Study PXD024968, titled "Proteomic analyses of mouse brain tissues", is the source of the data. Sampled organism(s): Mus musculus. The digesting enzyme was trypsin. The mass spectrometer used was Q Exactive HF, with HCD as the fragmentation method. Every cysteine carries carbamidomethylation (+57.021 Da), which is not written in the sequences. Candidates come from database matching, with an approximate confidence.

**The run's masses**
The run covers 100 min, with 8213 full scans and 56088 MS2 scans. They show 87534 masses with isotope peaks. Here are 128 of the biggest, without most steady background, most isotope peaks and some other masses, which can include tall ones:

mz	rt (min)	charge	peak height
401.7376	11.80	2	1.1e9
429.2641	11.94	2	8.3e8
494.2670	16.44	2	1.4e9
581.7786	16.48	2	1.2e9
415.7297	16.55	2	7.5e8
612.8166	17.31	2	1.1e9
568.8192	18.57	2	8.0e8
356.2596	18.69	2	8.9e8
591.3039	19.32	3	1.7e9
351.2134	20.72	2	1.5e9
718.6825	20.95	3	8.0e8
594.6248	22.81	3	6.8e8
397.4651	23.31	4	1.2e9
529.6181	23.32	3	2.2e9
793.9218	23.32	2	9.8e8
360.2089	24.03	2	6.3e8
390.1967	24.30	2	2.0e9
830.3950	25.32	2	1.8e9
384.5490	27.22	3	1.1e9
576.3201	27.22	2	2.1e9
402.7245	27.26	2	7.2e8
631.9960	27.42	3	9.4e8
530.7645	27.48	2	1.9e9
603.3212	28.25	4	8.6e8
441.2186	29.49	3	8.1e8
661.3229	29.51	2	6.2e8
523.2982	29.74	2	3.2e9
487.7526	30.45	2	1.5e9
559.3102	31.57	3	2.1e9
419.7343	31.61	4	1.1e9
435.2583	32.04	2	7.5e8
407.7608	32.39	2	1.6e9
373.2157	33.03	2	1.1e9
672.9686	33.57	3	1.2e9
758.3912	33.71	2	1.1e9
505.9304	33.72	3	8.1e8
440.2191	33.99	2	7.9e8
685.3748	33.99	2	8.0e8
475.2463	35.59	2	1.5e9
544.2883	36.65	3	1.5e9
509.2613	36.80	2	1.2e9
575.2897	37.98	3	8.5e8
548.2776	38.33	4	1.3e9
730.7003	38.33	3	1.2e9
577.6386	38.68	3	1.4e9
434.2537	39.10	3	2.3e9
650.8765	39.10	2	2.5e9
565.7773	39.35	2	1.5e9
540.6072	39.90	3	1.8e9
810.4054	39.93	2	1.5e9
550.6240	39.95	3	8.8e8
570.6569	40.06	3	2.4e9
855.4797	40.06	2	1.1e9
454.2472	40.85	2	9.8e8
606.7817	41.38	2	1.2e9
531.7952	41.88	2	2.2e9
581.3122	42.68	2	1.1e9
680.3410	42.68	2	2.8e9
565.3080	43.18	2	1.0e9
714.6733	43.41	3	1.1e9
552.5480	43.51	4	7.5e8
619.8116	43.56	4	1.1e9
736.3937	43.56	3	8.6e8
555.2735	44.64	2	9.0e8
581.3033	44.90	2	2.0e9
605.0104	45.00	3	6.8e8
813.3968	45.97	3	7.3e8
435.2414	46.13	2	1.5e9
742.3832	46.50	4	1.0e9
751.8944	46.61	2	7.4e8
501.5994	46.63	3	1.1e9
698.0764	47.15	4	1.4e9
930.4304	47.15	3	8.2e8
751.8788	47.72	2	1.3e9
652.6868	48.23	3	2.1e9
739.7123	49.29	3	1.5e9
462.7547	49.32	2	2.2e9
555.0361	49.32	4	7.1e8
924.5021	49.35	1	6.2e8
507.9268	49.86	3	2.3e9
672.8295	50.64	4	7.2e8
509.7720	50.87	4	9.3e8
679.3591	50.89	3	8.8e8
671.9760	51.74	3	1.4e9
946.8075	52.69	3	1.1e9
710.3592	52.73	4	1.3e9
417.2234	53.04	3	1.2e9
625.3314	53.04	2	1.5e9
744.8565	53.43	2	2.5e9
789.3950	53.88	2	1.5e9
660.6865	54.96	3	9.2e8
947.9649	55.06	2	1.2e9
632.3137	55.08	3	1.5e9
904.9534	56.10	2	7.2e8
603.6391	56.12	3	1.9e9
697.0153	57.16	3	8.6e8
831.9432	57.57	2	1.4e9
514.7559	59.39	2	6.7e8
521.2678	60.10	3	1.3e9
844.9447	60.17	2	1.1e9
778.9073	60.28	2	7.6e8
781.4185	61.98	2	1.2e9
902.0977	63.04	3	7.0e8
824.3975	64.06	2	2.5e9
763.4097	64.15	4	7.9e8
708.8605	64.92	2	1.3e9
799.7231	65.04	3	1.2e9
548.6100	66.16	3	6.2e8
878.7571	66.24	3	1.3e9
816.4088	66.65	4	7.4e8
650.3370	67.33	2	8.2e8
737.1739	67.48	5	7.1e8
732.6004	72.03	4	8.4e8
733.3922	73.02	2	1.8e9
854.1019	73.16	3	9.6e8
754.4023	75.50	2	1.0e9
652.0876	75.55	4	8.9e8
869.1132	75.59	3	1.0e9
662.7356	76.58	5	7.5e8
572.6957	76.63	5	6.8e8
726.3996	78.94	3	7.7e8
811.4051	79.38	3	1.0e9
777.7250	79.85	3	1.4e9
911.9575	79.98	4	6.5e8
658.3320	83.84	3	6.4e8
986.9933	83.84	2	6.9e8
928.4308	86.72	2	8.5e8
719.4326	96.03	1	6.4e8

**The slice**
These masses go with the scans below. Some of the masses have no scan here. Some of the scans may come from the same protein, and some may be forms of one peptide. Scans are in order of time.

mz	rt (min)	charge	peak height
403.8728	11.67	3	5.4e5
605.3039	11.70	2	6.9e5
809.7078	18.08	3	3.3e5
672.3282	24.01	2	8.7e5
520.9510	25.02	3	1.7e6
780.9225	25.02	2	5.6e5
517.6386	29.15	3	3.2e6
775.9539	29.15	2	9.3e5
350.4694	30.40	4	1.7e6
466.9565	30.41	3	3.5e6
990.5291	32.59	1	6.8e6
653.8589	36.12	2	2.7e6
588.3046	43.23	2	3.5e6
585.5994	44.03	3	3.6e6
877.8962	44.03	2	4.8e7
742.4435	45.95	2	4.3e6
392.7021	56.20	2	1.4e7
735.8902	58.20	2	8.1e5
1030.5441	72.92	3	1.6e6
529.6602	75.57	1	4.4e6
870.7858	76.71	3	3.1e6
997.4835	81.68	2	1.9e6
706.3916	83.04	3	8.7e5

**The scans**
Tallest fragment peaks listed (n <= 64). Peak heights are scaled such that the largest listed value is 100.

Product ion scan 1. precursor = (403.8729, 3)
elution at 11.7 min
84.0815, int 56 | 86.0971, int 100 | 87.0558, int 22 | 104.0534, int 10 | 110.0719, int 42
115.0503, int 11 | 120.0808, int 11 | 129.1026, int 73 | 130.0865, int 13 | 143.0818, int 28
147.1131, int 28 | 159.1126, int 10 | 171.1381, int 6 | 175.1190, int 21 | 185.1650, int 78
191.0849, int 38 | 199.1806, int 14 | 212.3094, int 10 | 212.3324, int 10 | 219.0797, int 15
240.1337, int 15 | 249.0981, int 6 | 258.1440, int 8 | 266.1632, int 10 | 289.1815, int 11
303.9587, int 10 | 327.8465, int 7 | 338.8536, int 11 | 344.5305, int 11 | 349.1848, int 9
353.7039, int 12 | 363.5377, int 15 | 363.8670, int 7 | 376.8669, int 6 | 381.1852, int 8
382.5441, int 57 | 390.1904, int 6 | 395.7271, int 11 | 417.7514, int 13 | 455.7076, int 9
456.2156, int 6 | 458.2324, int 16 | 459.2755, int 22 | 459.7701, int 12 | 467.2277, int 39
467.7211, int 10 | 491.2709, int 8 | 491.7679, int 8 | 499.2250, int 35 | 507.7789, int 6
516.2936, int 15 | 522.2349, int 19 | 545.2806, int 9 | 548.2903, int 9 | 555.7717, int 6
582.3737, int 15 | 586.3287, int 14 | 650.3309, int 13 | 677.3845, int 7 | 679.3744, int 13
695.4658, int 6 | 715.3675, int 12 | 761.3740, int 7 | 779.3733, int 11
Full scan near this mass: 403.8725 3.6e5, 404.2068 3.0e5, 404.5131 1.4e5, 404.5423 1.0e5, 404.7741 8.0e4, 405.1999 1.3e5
Proposed peptides:
1. VISMEKGGNM[Oxidation]K [85%]
2. something unlisted [15%]
From: Creatine kinase M-type (Ckm, P07310) (or a close relative)
Marked peaks: y1 147.11 | y5 522.23 | y6 650.33 | y7 779.37 | y7²⁺ 390.19 | y8²⁺ 455.71 | y9²⁺ 499.23 | y10²⁺ 555.77 | y1-H2O 129.10 | y1-NH3 130.09 | y6-CH4SO 586.33 | y7-H2O²⁺ 381.19 | y9-CH4SO²⁺ 467.23 | a2 185.17 | Imm-K-NH3 84.08 | Imm-L/I 86.10 | Imm-N 87.06 | Imm-M 104.05

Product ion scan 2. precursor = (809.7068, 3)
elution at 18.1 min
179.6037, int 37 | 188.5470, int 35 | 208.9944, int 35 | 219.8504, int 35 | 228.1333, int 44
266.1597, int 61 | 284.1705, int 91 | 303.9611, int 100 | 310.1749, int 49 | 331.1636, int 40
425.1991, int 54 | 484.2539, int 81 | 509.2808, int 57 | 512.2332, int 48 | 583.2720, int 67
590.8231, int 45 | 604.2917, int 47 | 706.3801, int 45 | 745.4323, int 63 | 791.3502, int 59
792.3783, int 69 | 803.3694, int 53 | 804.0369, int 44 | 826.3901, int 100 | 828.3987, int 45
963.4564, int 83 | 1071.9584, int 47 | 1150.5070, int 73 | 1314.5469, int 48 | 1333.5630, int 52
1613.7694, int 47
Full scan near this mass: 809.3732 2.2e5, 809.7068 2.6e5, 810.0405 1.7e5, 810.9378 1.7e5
Proposed peptides:
1. KSDTTAGEAGESSELHQVDAEHK via the M+1 peak [90%]
From: EH domain-binding protein 1-like protein 1 (Ehbp1l1, Q99MS7)
Marked peaks: y2 284.17 | y4 484.25 | y7 826.39 | y8 963.46 | b3 331.16 | b6 604.29 | b21²⁺ 1071.96 | y2-H2O 266.16 | b14-NH3 1333.56 | precursor-H2O³⁺ 803.37

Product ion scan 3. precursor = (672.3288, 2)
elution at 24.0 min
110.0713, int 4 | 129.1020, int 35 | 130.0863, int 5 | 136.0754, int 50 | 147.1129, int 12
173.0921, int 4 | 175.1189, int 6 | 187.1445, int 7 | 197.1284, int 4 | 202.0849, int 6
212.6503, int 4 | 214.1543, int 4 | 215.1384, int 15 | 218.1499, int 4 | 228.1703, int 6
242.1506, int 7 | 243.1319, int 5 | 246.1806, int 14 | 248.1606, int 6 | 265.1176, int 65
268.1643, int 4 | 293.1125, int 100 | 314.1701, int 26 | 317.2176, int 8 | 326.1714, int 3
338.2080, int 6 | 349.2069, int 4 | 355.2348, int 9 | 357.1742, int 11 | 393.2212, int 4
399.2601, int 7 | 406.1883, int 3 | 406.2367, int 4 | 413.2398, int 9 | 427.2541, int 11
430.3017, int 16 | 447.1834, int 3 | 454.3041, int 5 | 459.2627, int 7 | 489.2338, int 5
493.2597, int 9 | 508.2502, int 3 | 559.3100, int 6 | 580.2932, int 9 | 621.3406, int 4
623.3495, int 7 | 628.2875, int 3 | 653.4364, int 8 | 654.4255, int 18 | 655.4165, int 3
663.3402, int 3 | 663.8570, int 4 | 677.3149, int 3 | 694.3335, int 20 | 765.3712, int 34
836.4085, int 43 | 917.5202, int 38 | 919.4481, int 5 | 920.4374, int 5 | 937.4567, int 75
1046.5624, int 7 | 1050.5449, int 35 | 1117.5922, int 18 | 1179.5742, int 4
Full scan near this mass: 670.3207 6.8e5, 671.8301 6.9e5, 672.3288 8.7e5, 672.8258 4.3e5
Proposed peptides:
1. YEITAANSSGTTK via the M+1 peak [90%]
From: Titin (Ttn, A2ASS6)
Marked peaks: y1 147.11 | y2 248.16 | y3 349.21 | y5 493.26 | y6 580.29 | y7 694.33 | y8 765.37 | y9 836.41 | y10 937.46 | y11 1050.54 | y12 1179.57 | b2 293.11 | y1-H2O 129.10 | y1-NH3 130.09 | y7-NH3 677.31 | y10-H2O 919.45 | y10-NH3 920.44 | b4-H2O 489.23 | a2 265.12 | TA internal 173.09 | IT-CO internal 187.14 | IT-H2O internal 197.13 | IT internal 215.14 | EI internal 243.13 | Imm-Y 136.08
Likely also present: VKAEPAKIDAFR, charge 2, m/z 672.88; its peaks: y1 175.12 | b2 228.17 | y3 393.22 | y4 508.25 | y8 917.52 | y9 1046.56 | y10 1117.59

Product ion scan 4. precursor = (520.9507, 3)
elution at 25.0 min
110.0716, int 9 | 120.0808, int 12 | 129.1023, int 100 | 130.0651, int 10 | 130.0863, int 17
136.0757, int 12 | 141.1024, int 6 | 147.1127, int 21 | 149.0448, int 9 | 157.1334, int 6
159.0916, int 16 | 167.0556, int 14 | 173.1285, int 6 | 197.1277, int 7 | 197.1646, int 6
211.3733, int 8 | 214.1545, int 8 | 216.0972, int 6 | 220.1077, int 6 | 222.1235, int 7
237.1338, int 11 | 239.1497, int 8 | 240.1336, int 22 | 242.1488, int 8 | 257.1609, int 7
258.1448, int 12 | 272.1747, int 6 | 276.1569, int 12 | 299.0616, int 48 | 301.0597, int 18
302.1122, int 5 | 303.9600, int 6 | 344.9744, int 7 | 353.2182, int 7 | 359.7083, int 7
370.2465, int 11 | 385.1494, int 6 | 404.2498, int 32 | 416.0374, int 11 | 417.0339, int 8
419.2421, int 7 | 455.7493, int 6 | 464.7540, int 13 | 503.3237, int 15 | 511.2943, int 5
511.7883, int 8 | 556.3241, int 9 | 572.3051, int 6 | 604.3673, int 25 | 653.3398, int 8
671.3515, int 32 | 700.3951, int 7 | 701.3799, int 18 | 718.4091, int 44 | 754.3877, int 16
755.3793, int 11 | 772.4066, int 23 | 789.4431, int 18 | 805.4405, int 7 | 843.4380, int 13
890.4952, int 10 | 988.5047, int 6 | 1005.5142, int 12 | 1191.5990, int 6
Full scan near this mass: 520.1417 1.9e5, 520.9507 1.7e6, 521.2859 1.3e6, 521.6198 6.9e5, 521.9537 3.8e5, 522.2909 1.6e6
Proposed peptides:
1. KQLWDTANTVKEK [99%]
From: Glycogen [starch] synthase, muscle (Gys1, Q9Z1E4)
Marked peaks: y1 147.11 | y2 276.16 | y3 404.25 | y4 503.32 | y5 604.37 | y6 718.41 | y6²⁺ 359.71 | y7 789.44 | y8 890.50 | y9 1005.51 | y10 1191.60 | b2 257.16 | b3 370.25 | b4 556.32 | b5 671.35 | b6 772.41 | b7 843.44 | y1-H2O 129.10 | y1-NH3 130.09 | y2-H2O 258.14 | y6-H2O 700.40 | y6-NH3 701.38 | y9-NH3 988.50 | b2-H2O 239.15 | b2-NH3 240.13 | b2-H2O²⁺ 120.08 | b3-NH3 353.22 | b5-H2O 653.34 | b6-H2O 754.39 | b6-NH3 755.38 | QL-CO internal 214.15 | NT internal 216.10 | QL internal 242.15 | WD internal 302.11 | Imm-W 159.09

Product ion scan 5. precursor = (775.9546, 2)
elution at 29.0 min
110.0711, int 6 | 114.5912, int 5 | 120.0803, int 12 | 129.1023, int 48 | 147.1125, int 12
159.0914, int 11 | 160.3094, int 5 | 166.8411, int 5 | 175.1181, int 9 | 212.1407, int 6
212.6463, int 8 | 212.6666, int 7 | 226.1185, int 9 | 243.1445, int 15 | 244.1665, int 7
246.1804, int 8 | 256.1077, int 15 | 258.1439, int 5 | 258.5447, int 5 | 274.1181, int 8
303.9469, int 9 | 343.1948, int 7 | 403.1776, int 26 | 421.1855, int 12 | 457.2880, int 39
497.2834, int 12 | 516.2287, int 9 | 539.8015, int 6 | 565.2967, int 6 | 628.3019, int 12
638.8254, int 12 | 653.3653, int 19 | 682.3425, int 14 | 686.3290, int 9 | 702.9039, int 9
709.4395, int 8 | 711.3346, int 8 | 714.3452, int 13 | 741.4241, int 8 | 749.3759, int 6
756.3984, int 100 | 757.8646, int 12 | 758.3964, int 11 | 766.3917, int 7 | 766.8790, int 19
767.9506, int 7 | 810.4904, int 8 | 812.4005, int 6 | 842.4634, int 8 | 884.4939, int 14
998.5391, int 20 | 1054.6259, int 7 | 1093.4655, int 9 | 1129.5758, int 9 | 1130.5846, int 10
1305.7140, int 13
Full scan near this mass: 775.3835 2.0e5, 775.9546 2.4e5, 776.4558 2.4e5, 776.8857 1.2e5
Proposed peptides:
1. RKPDIVTPNGLNVK [90%]
From: Glycogen [starch] synthase, muscle (Gys1, Q9Z1E4)
Marked peaks: y1 147.11 | y2 246.18 | y7 741.42 | y8 842.46 | y10 1054.63 | b4 497.28 | b6 709.44 | b7 810.49 | b10²⁺ 539.80 | b12 1305.71 | b12²⁺ 653.37 | b13²⁺ 702.90 | y1-H2O 129.10 | y3-NH3 343.19
Likely also present: WSFMNKPSDGRPK, charge 2, m/z 775.38; its peaks: y2 244.17 | b2 274.12 | b3 421.19 | y4 457.29 | y7 756.40 | y8 884.49 | y9 998.54 | y10 1129.58

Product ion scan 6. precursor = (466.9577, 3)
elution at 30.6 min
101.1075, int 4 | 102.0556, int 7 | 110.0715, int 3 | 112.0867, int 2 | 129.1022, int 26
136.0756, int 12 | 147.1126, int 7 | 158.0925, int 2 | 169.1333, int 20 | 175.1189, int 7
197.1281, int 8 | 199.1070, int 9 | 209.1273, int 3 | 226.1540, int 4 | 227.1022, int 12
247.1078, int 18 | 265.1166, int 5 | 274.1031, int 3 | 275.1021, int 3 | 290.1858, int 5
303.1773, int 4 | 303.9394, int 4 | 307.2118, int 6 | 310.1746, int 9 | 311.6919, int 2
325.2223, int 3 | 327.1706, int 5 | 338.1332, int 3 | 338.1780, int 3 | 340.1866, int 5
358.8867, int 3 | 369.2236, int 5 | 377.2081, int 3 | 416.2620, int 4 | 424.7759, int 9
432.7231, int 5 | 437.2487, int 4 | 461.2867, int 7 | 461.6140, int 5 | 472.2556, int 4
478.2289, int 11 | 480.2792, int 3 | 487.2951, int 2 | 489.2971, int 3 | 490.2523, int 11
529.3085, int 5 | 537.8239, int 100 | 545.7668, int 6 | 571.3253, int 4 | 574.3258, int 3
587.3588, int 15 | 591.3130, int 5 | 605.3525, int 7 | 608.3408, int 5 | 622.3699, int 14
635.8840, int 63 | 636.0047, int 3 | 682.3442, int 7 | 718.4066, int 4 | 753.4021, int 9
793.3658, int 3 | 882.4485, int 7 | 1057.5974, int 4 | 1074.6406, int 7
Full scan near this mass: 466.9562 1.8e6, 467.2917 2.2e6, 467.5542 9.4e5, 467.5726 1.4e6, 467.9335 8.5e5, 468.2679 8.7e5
Proposed peptides:
1. KPVPEILPRPPR [99%]
From: Voltage-dependent L-type calcium channel subunit alpha-1S (Cacna1s, Q02789)
Marked peaks: y1 175.12 | y3 369.22 | y5²⁺ 311.69 | y7²⁺ 424.78 | y8²⁺ 489.30 | y9 1074.64 | y9²⁺ 537.82 | y9³⁺ 358.89 | y10²⁺ 587.36 | y11²⁺ 635.88 | b2 226.15 | b3 325.22 | y1-NH3 158.09 | y5-NH3 605.35 | y5-NH3²⁺ 303.18 | y7-NH3²⁺ 416.26 | y9-NH3²⁺ 529.31 | b2-NH3 209.13 | b3-H2O 307.21 | a1 101.11 | PV-CO internal 169.13 | PV internal 197.13 | PE-CO internal 199.11 | PE internal 227.10 | PEI internal 340.19 | Imm-E 102.06 | Imm-R-NH3 112.09
Likely also present: KPM[Oxidation]VVLGSSALQR, charge 3, m/z 467.93; its peaks: b4 472.26 | y4 487.30 | b5 571.33 | y5 574.33

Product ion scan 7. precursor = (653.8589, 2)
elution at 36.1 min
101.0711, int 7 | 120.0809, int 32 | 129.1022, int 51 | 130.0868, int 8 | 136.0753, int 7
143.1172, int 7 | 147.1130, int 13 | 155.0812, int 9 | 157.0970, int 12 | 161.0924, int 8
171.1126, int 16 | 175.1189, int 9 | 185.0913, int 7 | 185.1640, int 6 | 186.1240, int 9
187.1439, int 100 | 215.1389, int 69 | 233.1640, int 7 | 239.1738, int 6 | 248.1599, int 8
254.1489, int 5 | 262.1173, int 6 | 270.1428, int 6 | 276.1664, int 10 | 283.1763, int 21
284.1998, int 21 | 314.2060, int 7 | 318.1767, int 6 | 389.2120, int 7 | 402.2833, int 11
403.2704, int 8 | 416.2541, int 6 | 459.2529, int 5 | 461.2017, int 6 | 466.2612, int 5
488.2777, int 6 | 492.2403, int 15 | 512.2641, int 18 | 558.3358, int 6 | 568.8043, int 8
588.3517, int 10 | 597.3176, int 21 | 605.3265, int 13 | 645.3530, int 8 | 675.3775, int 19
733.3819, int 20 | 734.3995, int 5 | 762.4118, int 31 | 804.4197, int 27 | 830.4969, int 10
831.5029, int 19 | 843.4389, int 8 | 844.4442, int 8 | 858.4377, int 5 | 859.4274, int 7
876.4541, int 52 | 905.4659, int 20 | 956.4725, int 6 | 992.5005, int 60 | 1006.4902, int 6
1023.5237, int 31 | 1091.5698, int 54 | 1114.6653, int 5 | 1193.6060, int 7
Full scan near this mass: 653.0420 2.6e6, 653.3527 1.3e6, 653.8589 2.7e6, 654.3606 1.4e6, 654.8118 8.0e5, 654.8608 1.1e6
Proposed peptides:
1. IGLFNSSADRVK [99%]
From: Glycogen [starch] synthase, muscle (Gys1, Q9Z1E4)
Marked peaks: y1 147.11 | y3 402.28 | y5 588.35 | y6 675.38 | y7 762.41 | y8 876.45 | y9 1023.52 | y9²⁺ 512.26 | y10²⁺ 568.80 | y11²⁺ 597.32 | b2 171.11 | b3 284.20 | y1-H2O 129.10 | y1-NH3 130.09 | y8-H2O 858.44 | y8-NH3 859.43 | y9-NH3 1006.49 | a2 143.12 | precursor-NH3²⁺ 645.35 | Imm-F 120.08

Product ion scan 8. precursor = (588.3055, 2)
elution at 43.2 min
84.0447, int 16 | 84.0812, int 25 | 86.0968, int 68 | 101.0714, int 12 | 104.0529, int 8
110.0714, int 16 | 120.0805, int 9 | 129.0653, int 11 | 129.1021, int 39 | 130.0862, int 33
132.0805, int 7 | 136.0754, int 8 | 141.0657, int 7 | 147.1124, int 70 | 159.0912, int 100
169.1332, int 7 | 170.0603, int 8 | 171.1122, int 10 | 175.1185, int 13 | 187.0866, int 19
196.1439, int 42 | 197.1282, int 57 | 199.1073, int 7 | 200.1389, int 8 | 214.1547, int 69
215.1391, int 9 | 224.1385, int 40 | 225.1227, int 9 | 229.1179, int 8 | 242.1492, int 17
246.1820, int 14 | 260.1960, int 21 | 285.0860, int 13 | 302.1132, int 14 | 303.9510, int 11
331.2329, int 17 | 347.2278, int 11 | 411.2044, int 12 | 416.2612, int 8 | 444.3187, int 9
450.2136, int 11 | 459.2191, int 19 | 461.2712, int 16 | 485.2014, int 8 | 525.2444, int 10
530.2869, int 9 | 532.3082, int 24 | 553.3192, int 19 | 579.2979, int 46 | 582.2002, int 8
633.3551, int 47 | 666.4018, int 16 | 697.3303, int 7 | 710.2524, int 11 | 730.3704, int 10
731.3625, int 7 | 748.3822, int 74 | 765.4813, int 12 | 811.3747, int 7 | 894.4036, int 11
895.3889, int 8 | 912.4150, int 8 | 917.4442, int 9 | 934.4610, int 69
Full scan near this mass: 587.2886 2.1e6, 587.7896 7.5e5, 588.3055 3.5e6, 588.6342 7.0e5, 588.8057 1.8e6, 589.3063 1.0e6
Proposed peptides:
1. QLWDTANTVK [99%]
From: Glycogen [starch] synthase, muscle (Gys1, Q9Z1E4)
Marked peaks: y1 147.11 | y2 246.18 | y3 347.23 | y4 461.27 | y5 532.31 | y6 633.36 | y7 748.38 | y8 934.46 | b2 242.15 | y1-H2O 129.10 | y1-NH3 130.09 | y7-H2O 730.37 | y7-NH3 731.36 | y8-NH3²⁺ 459.22 | b2-H2O 224.14 | b2-NH3 225.12 | b3-NH3 411.20 | b4-H2O 525.24 | b6-H2O 697.33 | b7-H2O 811.37 | b8-H2O 912.42 | a1 101.07 | a2 214.15 | precursor-H2O²⁺ 579.30 | WD internal 302.11 | Imm-Q-NH3 84.04 | Imm-K-NH3 84.08 | Imm-L/I 86.10 | Imm-W 159.09

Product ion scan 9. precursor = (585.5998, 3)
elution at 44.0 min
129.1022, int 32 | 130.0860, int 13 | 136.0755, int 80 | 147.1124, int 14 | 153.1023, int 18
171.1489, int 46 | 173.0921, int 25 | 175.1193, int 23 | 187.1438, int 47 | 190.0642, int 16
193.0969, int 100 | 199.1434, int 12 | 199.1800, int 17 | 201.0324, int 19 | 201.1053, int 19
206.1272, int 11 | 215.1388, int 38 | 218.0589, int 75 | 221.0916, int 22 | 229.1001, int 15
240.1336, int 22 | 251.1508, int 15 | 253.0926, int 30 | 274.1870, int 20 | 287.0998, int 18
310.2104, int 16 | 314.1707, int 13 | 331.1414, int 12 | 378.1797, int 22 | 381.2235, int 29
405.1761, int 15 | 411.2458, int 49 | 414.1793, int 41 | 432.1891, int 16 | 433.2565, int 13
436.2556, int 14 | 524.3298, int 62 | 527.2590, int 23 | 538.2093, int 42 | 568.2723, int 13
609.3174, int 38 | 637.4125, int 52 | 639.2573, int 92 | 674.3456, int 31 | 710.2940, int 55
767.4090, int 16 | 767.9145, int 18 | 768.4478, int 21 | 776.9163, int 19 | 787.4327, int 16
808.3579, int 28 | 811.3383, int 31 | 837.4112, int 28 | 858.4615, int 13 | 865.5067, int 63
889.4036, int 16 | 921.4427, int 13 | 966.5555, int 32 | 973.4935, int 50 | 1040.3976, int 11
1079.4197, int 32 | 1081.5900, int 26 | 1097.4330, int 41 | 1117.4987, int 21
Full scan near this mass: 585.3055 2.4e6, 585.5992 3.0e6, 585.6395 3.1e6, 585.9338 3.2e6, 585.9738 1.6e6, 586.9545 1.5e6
Proposed peptides:
1. GCITIIGGGDTATCCAK [99%]
From: Phosphoglycerate kinase 1 (Pgk1, P09411)
Marked peaks: y1 147.11 | y3 378.18 | y4 538.21 | y5 639.26 | y6 710.29 | y7 811.34 | y11 1097.43 | b2 218.06 | b3 331.14 | b4 432.19 | y1-H2O 129.10 | y1-NH3 130.09 | y11-H2O 1079.42 | b4-H2O 414.18 | b5-H2O 527.26 | a2 190.06 | GGGD internal 287.10
Likely also present: GYTTIHDTPMLLHVR, charge 3, m/z 585.31; its peaks: y1 175.12 | b2 221.09 | y2 274.19 | y3 411.25 | y4 524.33 | y5 637.41 | y6 768.45 | y7 865.51 | b8 889.40 | y8 966.56 | b10 1117.50

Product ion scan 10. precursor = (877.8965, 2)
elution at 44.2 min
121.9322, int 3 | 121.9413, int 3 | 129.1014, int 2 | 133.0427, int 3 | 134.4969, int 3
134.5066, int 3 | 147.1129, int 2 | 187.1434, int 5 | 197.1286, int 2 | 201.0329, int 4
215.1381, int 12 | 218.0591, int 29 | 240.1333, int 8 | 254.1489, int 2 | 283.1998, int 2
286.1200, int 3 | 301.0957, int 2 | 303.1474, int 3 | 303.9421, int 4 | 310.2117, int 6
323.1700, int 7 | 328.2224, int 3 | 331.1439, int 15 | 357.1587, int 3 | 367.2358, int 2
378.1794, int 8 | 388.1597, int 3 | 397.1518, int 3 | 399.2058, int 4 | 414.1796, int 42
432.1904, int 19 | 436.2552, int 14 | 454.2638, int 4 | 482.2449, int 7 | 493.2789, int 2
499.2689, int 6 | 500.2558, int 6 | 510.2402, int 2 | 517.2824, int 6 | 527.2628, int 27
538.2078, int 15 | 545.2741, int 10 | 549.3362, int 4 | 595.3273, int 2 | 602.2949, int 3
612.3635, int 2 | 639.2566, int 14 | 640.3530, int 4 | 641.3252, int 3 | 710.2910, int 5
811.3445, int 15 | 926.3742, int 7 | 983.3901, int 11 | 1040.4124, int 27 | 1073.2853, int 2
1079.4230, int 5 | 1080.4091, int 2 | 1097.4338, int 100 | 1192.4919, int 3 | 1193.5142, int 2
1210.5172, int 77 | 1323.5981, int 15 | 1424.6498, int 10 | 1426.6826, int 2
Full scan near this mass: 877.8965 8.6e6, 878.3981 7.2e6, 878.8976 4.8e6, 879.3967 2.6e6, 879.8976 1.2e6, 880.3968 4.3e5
The same neutral mass as scan 9, in a different charge state and at about the same time. Shared peaks include scan 9's b4, y1, y3, y4, y5, y6, y7 and y11.
Proposed peptides:
1. GCITIIGGGDTATCCAK [99%]
From: Phosphoglycerate kinase 1 (Pgk1, P09411)
Marked peaks: y1 147.11 | y3 378.18 | y4 538.21 | y5 639.26 | y6 710.29 | y7 811.34 | y8 926.37 | y9 983.39 | y10 1040.41 | y11 1097.43 | y12 1210.52 | y13 1323.60 | y14 1424.65 | b2 218.06 | b3 331.14 | b4 432.19 | b5 545.27 | y1-H2O 129.10 | y11-H2O 1079.42 | y11-NH3 1080.41 | b4-H2O 414.18 | b5-H2O 527.26 | b6-H2O 640.35 | a3 303.15 | a5 517.28 | IT-CO internal 187.14 | IT-H2O internal 197.13 | IT internal 215.14 | ITI-H2O internal 310.21 | ITI internal 328.22 | Imm-C(cam) 133.04

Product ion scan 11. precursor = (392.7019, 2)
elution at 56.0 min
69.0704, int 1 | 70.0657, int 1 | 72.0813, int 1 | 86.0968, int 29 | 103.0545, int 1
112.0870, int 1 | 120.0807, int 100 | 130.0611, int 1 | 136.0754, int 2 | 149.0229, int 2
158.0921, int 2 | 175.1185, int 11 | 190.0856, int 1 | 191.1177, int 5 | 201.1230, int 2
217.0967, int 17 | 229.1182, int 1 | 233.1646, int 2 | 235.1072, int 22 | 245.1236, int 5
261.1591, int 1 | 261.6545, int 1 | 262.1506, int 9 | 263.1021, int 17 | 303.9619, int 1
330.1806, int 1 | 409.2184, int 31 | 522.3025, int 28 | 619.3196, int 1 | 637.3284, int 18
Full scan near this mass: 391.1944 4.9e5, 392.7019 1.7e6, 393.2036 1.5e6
Proposed peptides: no reliable match

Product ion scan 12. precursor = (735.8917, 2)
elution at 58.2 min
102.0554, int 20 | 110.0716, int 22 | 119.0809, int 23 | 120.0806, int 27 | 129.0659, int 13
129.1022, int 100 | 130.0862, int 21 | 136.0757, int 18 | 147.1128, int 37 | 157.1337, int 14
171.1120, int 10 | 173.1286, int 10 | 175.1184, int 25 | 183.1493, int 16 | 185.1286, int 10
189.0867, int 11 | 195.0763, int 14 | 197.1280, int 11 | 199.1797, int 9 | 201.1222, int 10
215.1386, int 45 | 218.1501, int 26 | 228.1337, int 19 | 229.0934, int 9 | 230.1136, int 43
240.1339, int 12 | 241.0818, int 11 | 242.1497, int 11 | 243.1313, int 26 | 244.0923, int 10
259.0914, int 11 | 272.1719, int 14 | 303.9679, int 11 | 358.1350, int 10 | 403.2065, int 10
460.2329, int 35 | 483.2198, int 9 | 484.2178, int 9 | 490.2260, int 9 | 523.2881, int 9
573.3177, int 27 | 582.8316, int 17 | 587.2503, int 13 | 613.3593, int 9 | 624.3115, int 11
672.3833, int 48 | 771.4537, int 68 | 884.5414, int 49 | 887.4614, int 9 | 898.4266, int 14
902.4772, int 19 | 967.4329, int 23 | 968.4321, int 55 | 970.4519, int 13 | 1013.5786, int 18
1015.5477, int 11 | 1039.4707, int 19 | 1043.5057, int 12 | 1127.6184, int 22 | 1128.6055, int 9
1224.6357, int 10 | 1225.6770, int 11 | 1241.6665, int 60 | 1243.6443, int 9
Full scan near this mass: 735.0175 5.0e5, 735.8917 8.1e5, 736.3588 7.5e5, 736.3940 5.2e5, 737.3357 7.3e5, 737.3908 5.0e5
Proposed peptides:
1. TQNNEIVVLGMPR [99%]
From: EH domain-binding protein 1-like protein 1 (Ehbp1l1, Q99MS7)
Marked peaks: y1 175.12 | y2 272.17 | y3 403.21 | y4 460.23 | y5 573.32 | y6 672.38 | y7 771.45 | y8 884.54 | y9 1013.58 | y10 1127.62 | y11 1241.67 | b2 230.11 | y11-NH3 1224.64 | NNE internal 358.14 | Imm-E 102.06

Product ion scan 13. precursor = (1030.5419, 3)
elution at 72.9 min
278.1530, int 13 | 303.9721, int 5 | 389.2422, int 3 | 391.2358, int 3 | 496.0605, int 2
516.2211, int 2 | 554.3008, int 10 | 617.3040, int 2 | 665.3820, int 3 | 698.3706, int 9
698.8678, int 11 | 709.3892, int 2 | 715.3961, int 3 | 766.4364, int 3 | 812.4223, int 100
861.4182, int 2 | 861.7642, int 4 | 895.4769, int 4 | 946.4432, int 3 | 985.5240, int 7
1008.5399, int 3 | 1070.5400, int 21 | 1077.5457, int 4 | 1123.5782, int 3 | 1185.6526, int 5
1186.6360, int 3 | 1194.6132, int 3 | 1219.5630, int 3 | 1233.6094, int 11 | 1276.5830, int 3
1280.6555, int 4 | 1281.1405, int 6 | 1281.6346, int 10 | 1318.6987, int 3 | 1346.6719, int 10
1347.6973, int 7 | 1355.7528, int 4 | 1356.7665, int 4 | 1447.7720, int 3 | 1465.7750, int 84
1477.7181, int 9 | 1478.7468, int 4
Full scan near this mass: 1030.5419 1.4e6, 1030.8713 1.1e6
Proposed peptides: no peptide assigned

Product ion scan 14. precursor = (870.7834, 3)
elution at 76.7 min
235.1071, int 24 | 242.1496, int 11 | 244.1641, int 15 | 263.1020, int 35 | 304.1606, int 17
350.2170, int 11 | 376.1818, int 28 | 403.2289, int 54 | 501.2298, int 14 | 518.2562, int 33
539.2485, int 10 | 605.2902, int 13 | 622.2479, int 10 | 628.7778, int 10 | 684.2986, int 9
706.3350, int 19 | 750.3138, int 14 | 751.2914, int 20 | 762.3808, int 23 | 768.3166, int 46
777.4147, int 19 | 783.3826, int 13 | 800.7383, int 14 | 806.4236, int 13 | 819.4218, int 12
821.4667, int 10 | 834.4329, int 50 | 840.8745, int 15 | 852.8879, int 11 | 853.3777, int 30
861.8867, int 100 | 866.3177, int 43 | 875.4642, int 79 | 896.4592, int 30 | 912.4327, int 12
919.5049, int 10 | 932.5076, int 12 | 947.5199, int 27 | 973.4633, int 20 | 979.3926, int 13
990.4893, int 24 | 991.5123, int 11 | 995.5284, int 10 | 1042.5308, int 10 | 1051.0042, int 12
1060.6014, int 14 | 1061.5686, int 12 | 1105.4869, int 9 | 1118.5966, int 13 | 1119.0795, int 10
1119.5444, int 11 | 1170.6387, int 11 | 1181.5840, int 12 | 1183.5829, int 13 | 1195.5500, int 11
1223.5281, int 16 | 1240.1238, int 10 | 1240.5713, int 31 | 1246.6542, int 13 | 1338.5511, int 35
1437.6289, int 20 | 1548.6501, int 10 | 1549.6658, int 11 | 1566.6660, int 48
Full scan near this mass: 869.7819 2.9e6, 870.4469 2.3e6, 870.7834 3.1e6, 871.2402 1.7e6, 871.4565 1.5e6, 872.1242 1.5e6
Proposed peptides:
1. DFIYVSQ[Deamidated]DPKDQLLLGPTYATPK [55%]
2. DFIYVSQDPKDQLLLGPTYATPK via the M+1 peak [20%]
3. DFIYVSQDPKDQ[Deamidated]LLLGPTYATPK [5%]
4. something unlisted [20%]
From: Trifunctional enzyme subunit beta, mitochondrial (Hadhb, Q99JY0)
Marked peaks (first sequence): y2 244.16 | y7 777.41 | y8 834.43 | y9 947.52 | y10 1060.60 | y15²⁺ 821.47 | b2 263.10 | b3 376.18 | b4 539.25 | b12 1437.63 | a2 235.11

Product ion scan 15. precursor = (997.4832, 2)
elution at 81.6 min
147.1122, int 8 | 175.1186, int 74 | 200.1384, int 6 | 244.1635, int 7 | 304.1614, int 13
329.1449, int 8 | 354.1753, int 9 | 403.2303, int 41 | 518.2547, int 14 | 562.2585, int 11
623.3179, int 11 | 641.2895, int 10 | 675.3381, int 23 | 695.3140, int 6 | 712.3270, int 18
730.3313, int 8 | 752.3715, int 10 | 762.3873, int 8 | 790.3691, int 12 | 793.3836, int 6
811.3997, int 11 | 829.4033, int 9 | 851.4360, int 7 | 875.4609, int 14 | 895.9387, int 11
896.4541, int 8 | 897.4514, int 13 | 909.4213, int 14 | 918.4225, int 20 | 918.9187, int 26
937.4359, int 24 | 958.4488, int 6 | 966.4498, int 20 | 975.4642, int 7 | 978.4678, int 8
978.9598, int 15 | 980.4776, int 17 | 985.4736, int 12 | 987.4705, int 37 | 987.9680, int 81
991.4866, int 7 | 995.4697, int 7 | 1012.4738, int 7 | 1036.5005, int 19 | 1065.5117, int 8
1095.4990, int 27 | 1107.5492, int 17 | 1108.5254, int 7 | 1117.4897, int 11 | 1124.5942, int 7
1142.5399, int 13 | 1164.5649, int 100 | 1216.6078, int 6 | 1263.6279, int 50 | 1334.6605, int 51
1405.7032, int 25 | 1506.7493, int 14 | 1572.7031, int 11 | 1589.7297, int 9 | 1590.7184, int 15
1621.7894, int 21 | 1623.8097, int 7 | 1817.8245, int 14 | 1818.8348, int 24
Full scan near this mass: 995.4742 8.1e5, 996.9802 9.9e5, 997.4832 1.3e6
Proposed peptides: unknown

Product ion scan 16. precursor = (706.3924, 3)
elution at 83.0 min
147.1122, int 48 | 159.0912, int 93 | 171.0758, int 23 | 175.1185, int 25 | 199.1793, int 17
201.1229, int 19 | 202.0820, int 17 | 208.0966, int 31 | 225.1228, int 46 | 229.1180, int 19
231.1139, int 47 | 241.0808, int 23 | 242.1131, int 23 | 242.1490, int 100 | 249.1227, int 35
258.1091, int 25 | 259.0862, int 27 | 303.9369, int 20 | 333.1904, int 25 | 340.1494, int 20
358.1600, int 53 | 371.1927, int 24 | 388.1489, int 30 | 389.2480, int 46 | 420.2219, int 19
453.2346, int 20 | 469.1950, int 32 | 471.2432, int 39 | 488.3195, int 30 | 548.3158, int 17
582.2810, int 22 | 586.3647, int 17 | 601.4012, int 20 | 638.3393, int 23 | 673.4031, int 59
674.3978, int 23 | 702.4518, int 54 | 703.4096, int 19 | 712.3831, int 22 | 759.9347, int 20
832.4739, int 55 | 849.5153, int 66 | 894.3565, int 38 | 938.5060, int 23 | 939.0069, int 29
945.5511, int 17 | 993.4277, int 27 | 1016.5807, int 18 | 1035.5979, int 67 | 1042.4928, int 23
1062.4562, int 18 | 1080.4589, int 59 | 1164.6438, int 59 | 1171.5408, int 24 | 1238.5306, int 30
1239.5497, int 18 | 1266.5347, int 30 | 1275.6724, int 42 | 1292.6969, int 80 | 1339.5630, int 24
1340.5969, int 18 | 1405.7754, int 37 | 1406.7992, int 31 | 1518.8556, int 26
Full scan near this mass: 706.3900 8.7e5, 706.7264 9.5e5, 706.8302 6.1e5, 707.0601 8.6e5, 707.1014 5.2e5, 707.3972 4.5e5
Proposed peptides:
1. LQEEVLIQEWFTLVNKK [99%]
From: EH domain-binding protein 1-like protein 1 (Ehbp1l1, Q99MS7)
Marked peaks: y1 147.11 | y3 389.25 | y4 488.32 | y5 601.40 | y6 702.45 | y7 849.52 | y8 1035.60 | y9 1164.64 | y10 1292.70 | y11 1405.78 | y12 1518.86 | y12²⁺ 759.93 | y15²⁺ 938.51 | b2 242.15 | b3 371.19 | b6 712.38 | y10-NH3 1275.67 | y10-NH3²⁺ 638.34 | b2-NH3 225.12 | b5-NH3 582.28 | EV-CO internal 201.12 | EV internal 229.12 | FT-H2O internal 231.11 | FT internal 249.12 | QE internal 258.11 | EEV-H2O internal 340.15 | EEV internal 358.16 | EEVL internal 471.24 | Imm-W 159.09 | y15²⁺ M+1 939.01

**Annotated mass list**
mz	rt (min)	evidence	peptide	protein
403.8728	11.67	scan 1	VISMEKGGNM[Oxidation]K	Ckm (or a close relative)
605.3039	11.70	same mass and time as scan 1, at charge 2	VISMEKGGNM[Oxidation]K	Ckm (or a close relative)
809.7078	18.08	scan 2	KSDTTAGEAGESSELHQVDAEHK via the M+1 peak	Ehbp1l1
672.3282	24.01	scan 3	YEITAANSSGTTK via the M+1 peak	Ttn
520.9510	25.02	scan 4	KQLWDTANTVKEK	Gys1
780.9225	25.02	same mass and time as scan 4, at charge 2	KQLWDTANTVKEK	Gys1
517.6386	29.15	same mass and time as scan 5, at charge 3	RKPDIVTPNGLNVK	Gys1
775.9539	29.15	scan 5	RKPDIVTPNGLNVK	Gys1
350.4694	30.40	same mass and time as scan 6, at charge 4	KPVPEILPRPPR	Cacna1s
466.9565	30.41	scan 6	KPVPEILPRPPR	Cacna1s
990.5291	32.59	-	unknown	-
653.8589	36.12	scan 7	IGLFNSSADRVK	Gys1
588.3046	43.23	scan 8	QLWDTANTVK	Gys1
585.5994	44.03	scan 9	GCITIIGGGDTATCCAK	Pgk1
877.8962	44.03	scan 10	GCITIIGGGDTATCCAK	Pgk1
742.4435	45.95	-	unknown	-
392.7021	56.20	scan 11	unknown	-
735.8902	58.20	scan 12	TQNNEIVVLGMPR	Ehbp1l1
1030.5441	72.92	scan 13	unknown	-
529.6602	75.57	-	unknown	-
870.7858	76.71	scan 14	DFIYVSQ[Deamidated]DPKDQLLLGPTYATPK (modification uncertain)	Hadhb
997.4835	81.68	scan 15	unknown	-
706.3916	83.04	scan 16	LQEEVLIQEWFTLVNKK	Ehbp1l1

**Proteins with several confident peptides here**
- Scans 2, 12 and 16: 3 peptides of EH domain-binding protein 1-like protein 1 (Ehbp1l1, Q99MS7). These scans cover residues 401-423, 624-636 and 1592-1608 of its 1716 residues.
- Scans 4, 5, 7 and 8: 4 peptides of Glycogen [starch] synthase, muscle (Gys1, Q9Z1E4). These scans cover residues 272-285, 387-399 and 463-474 of its 738 residues.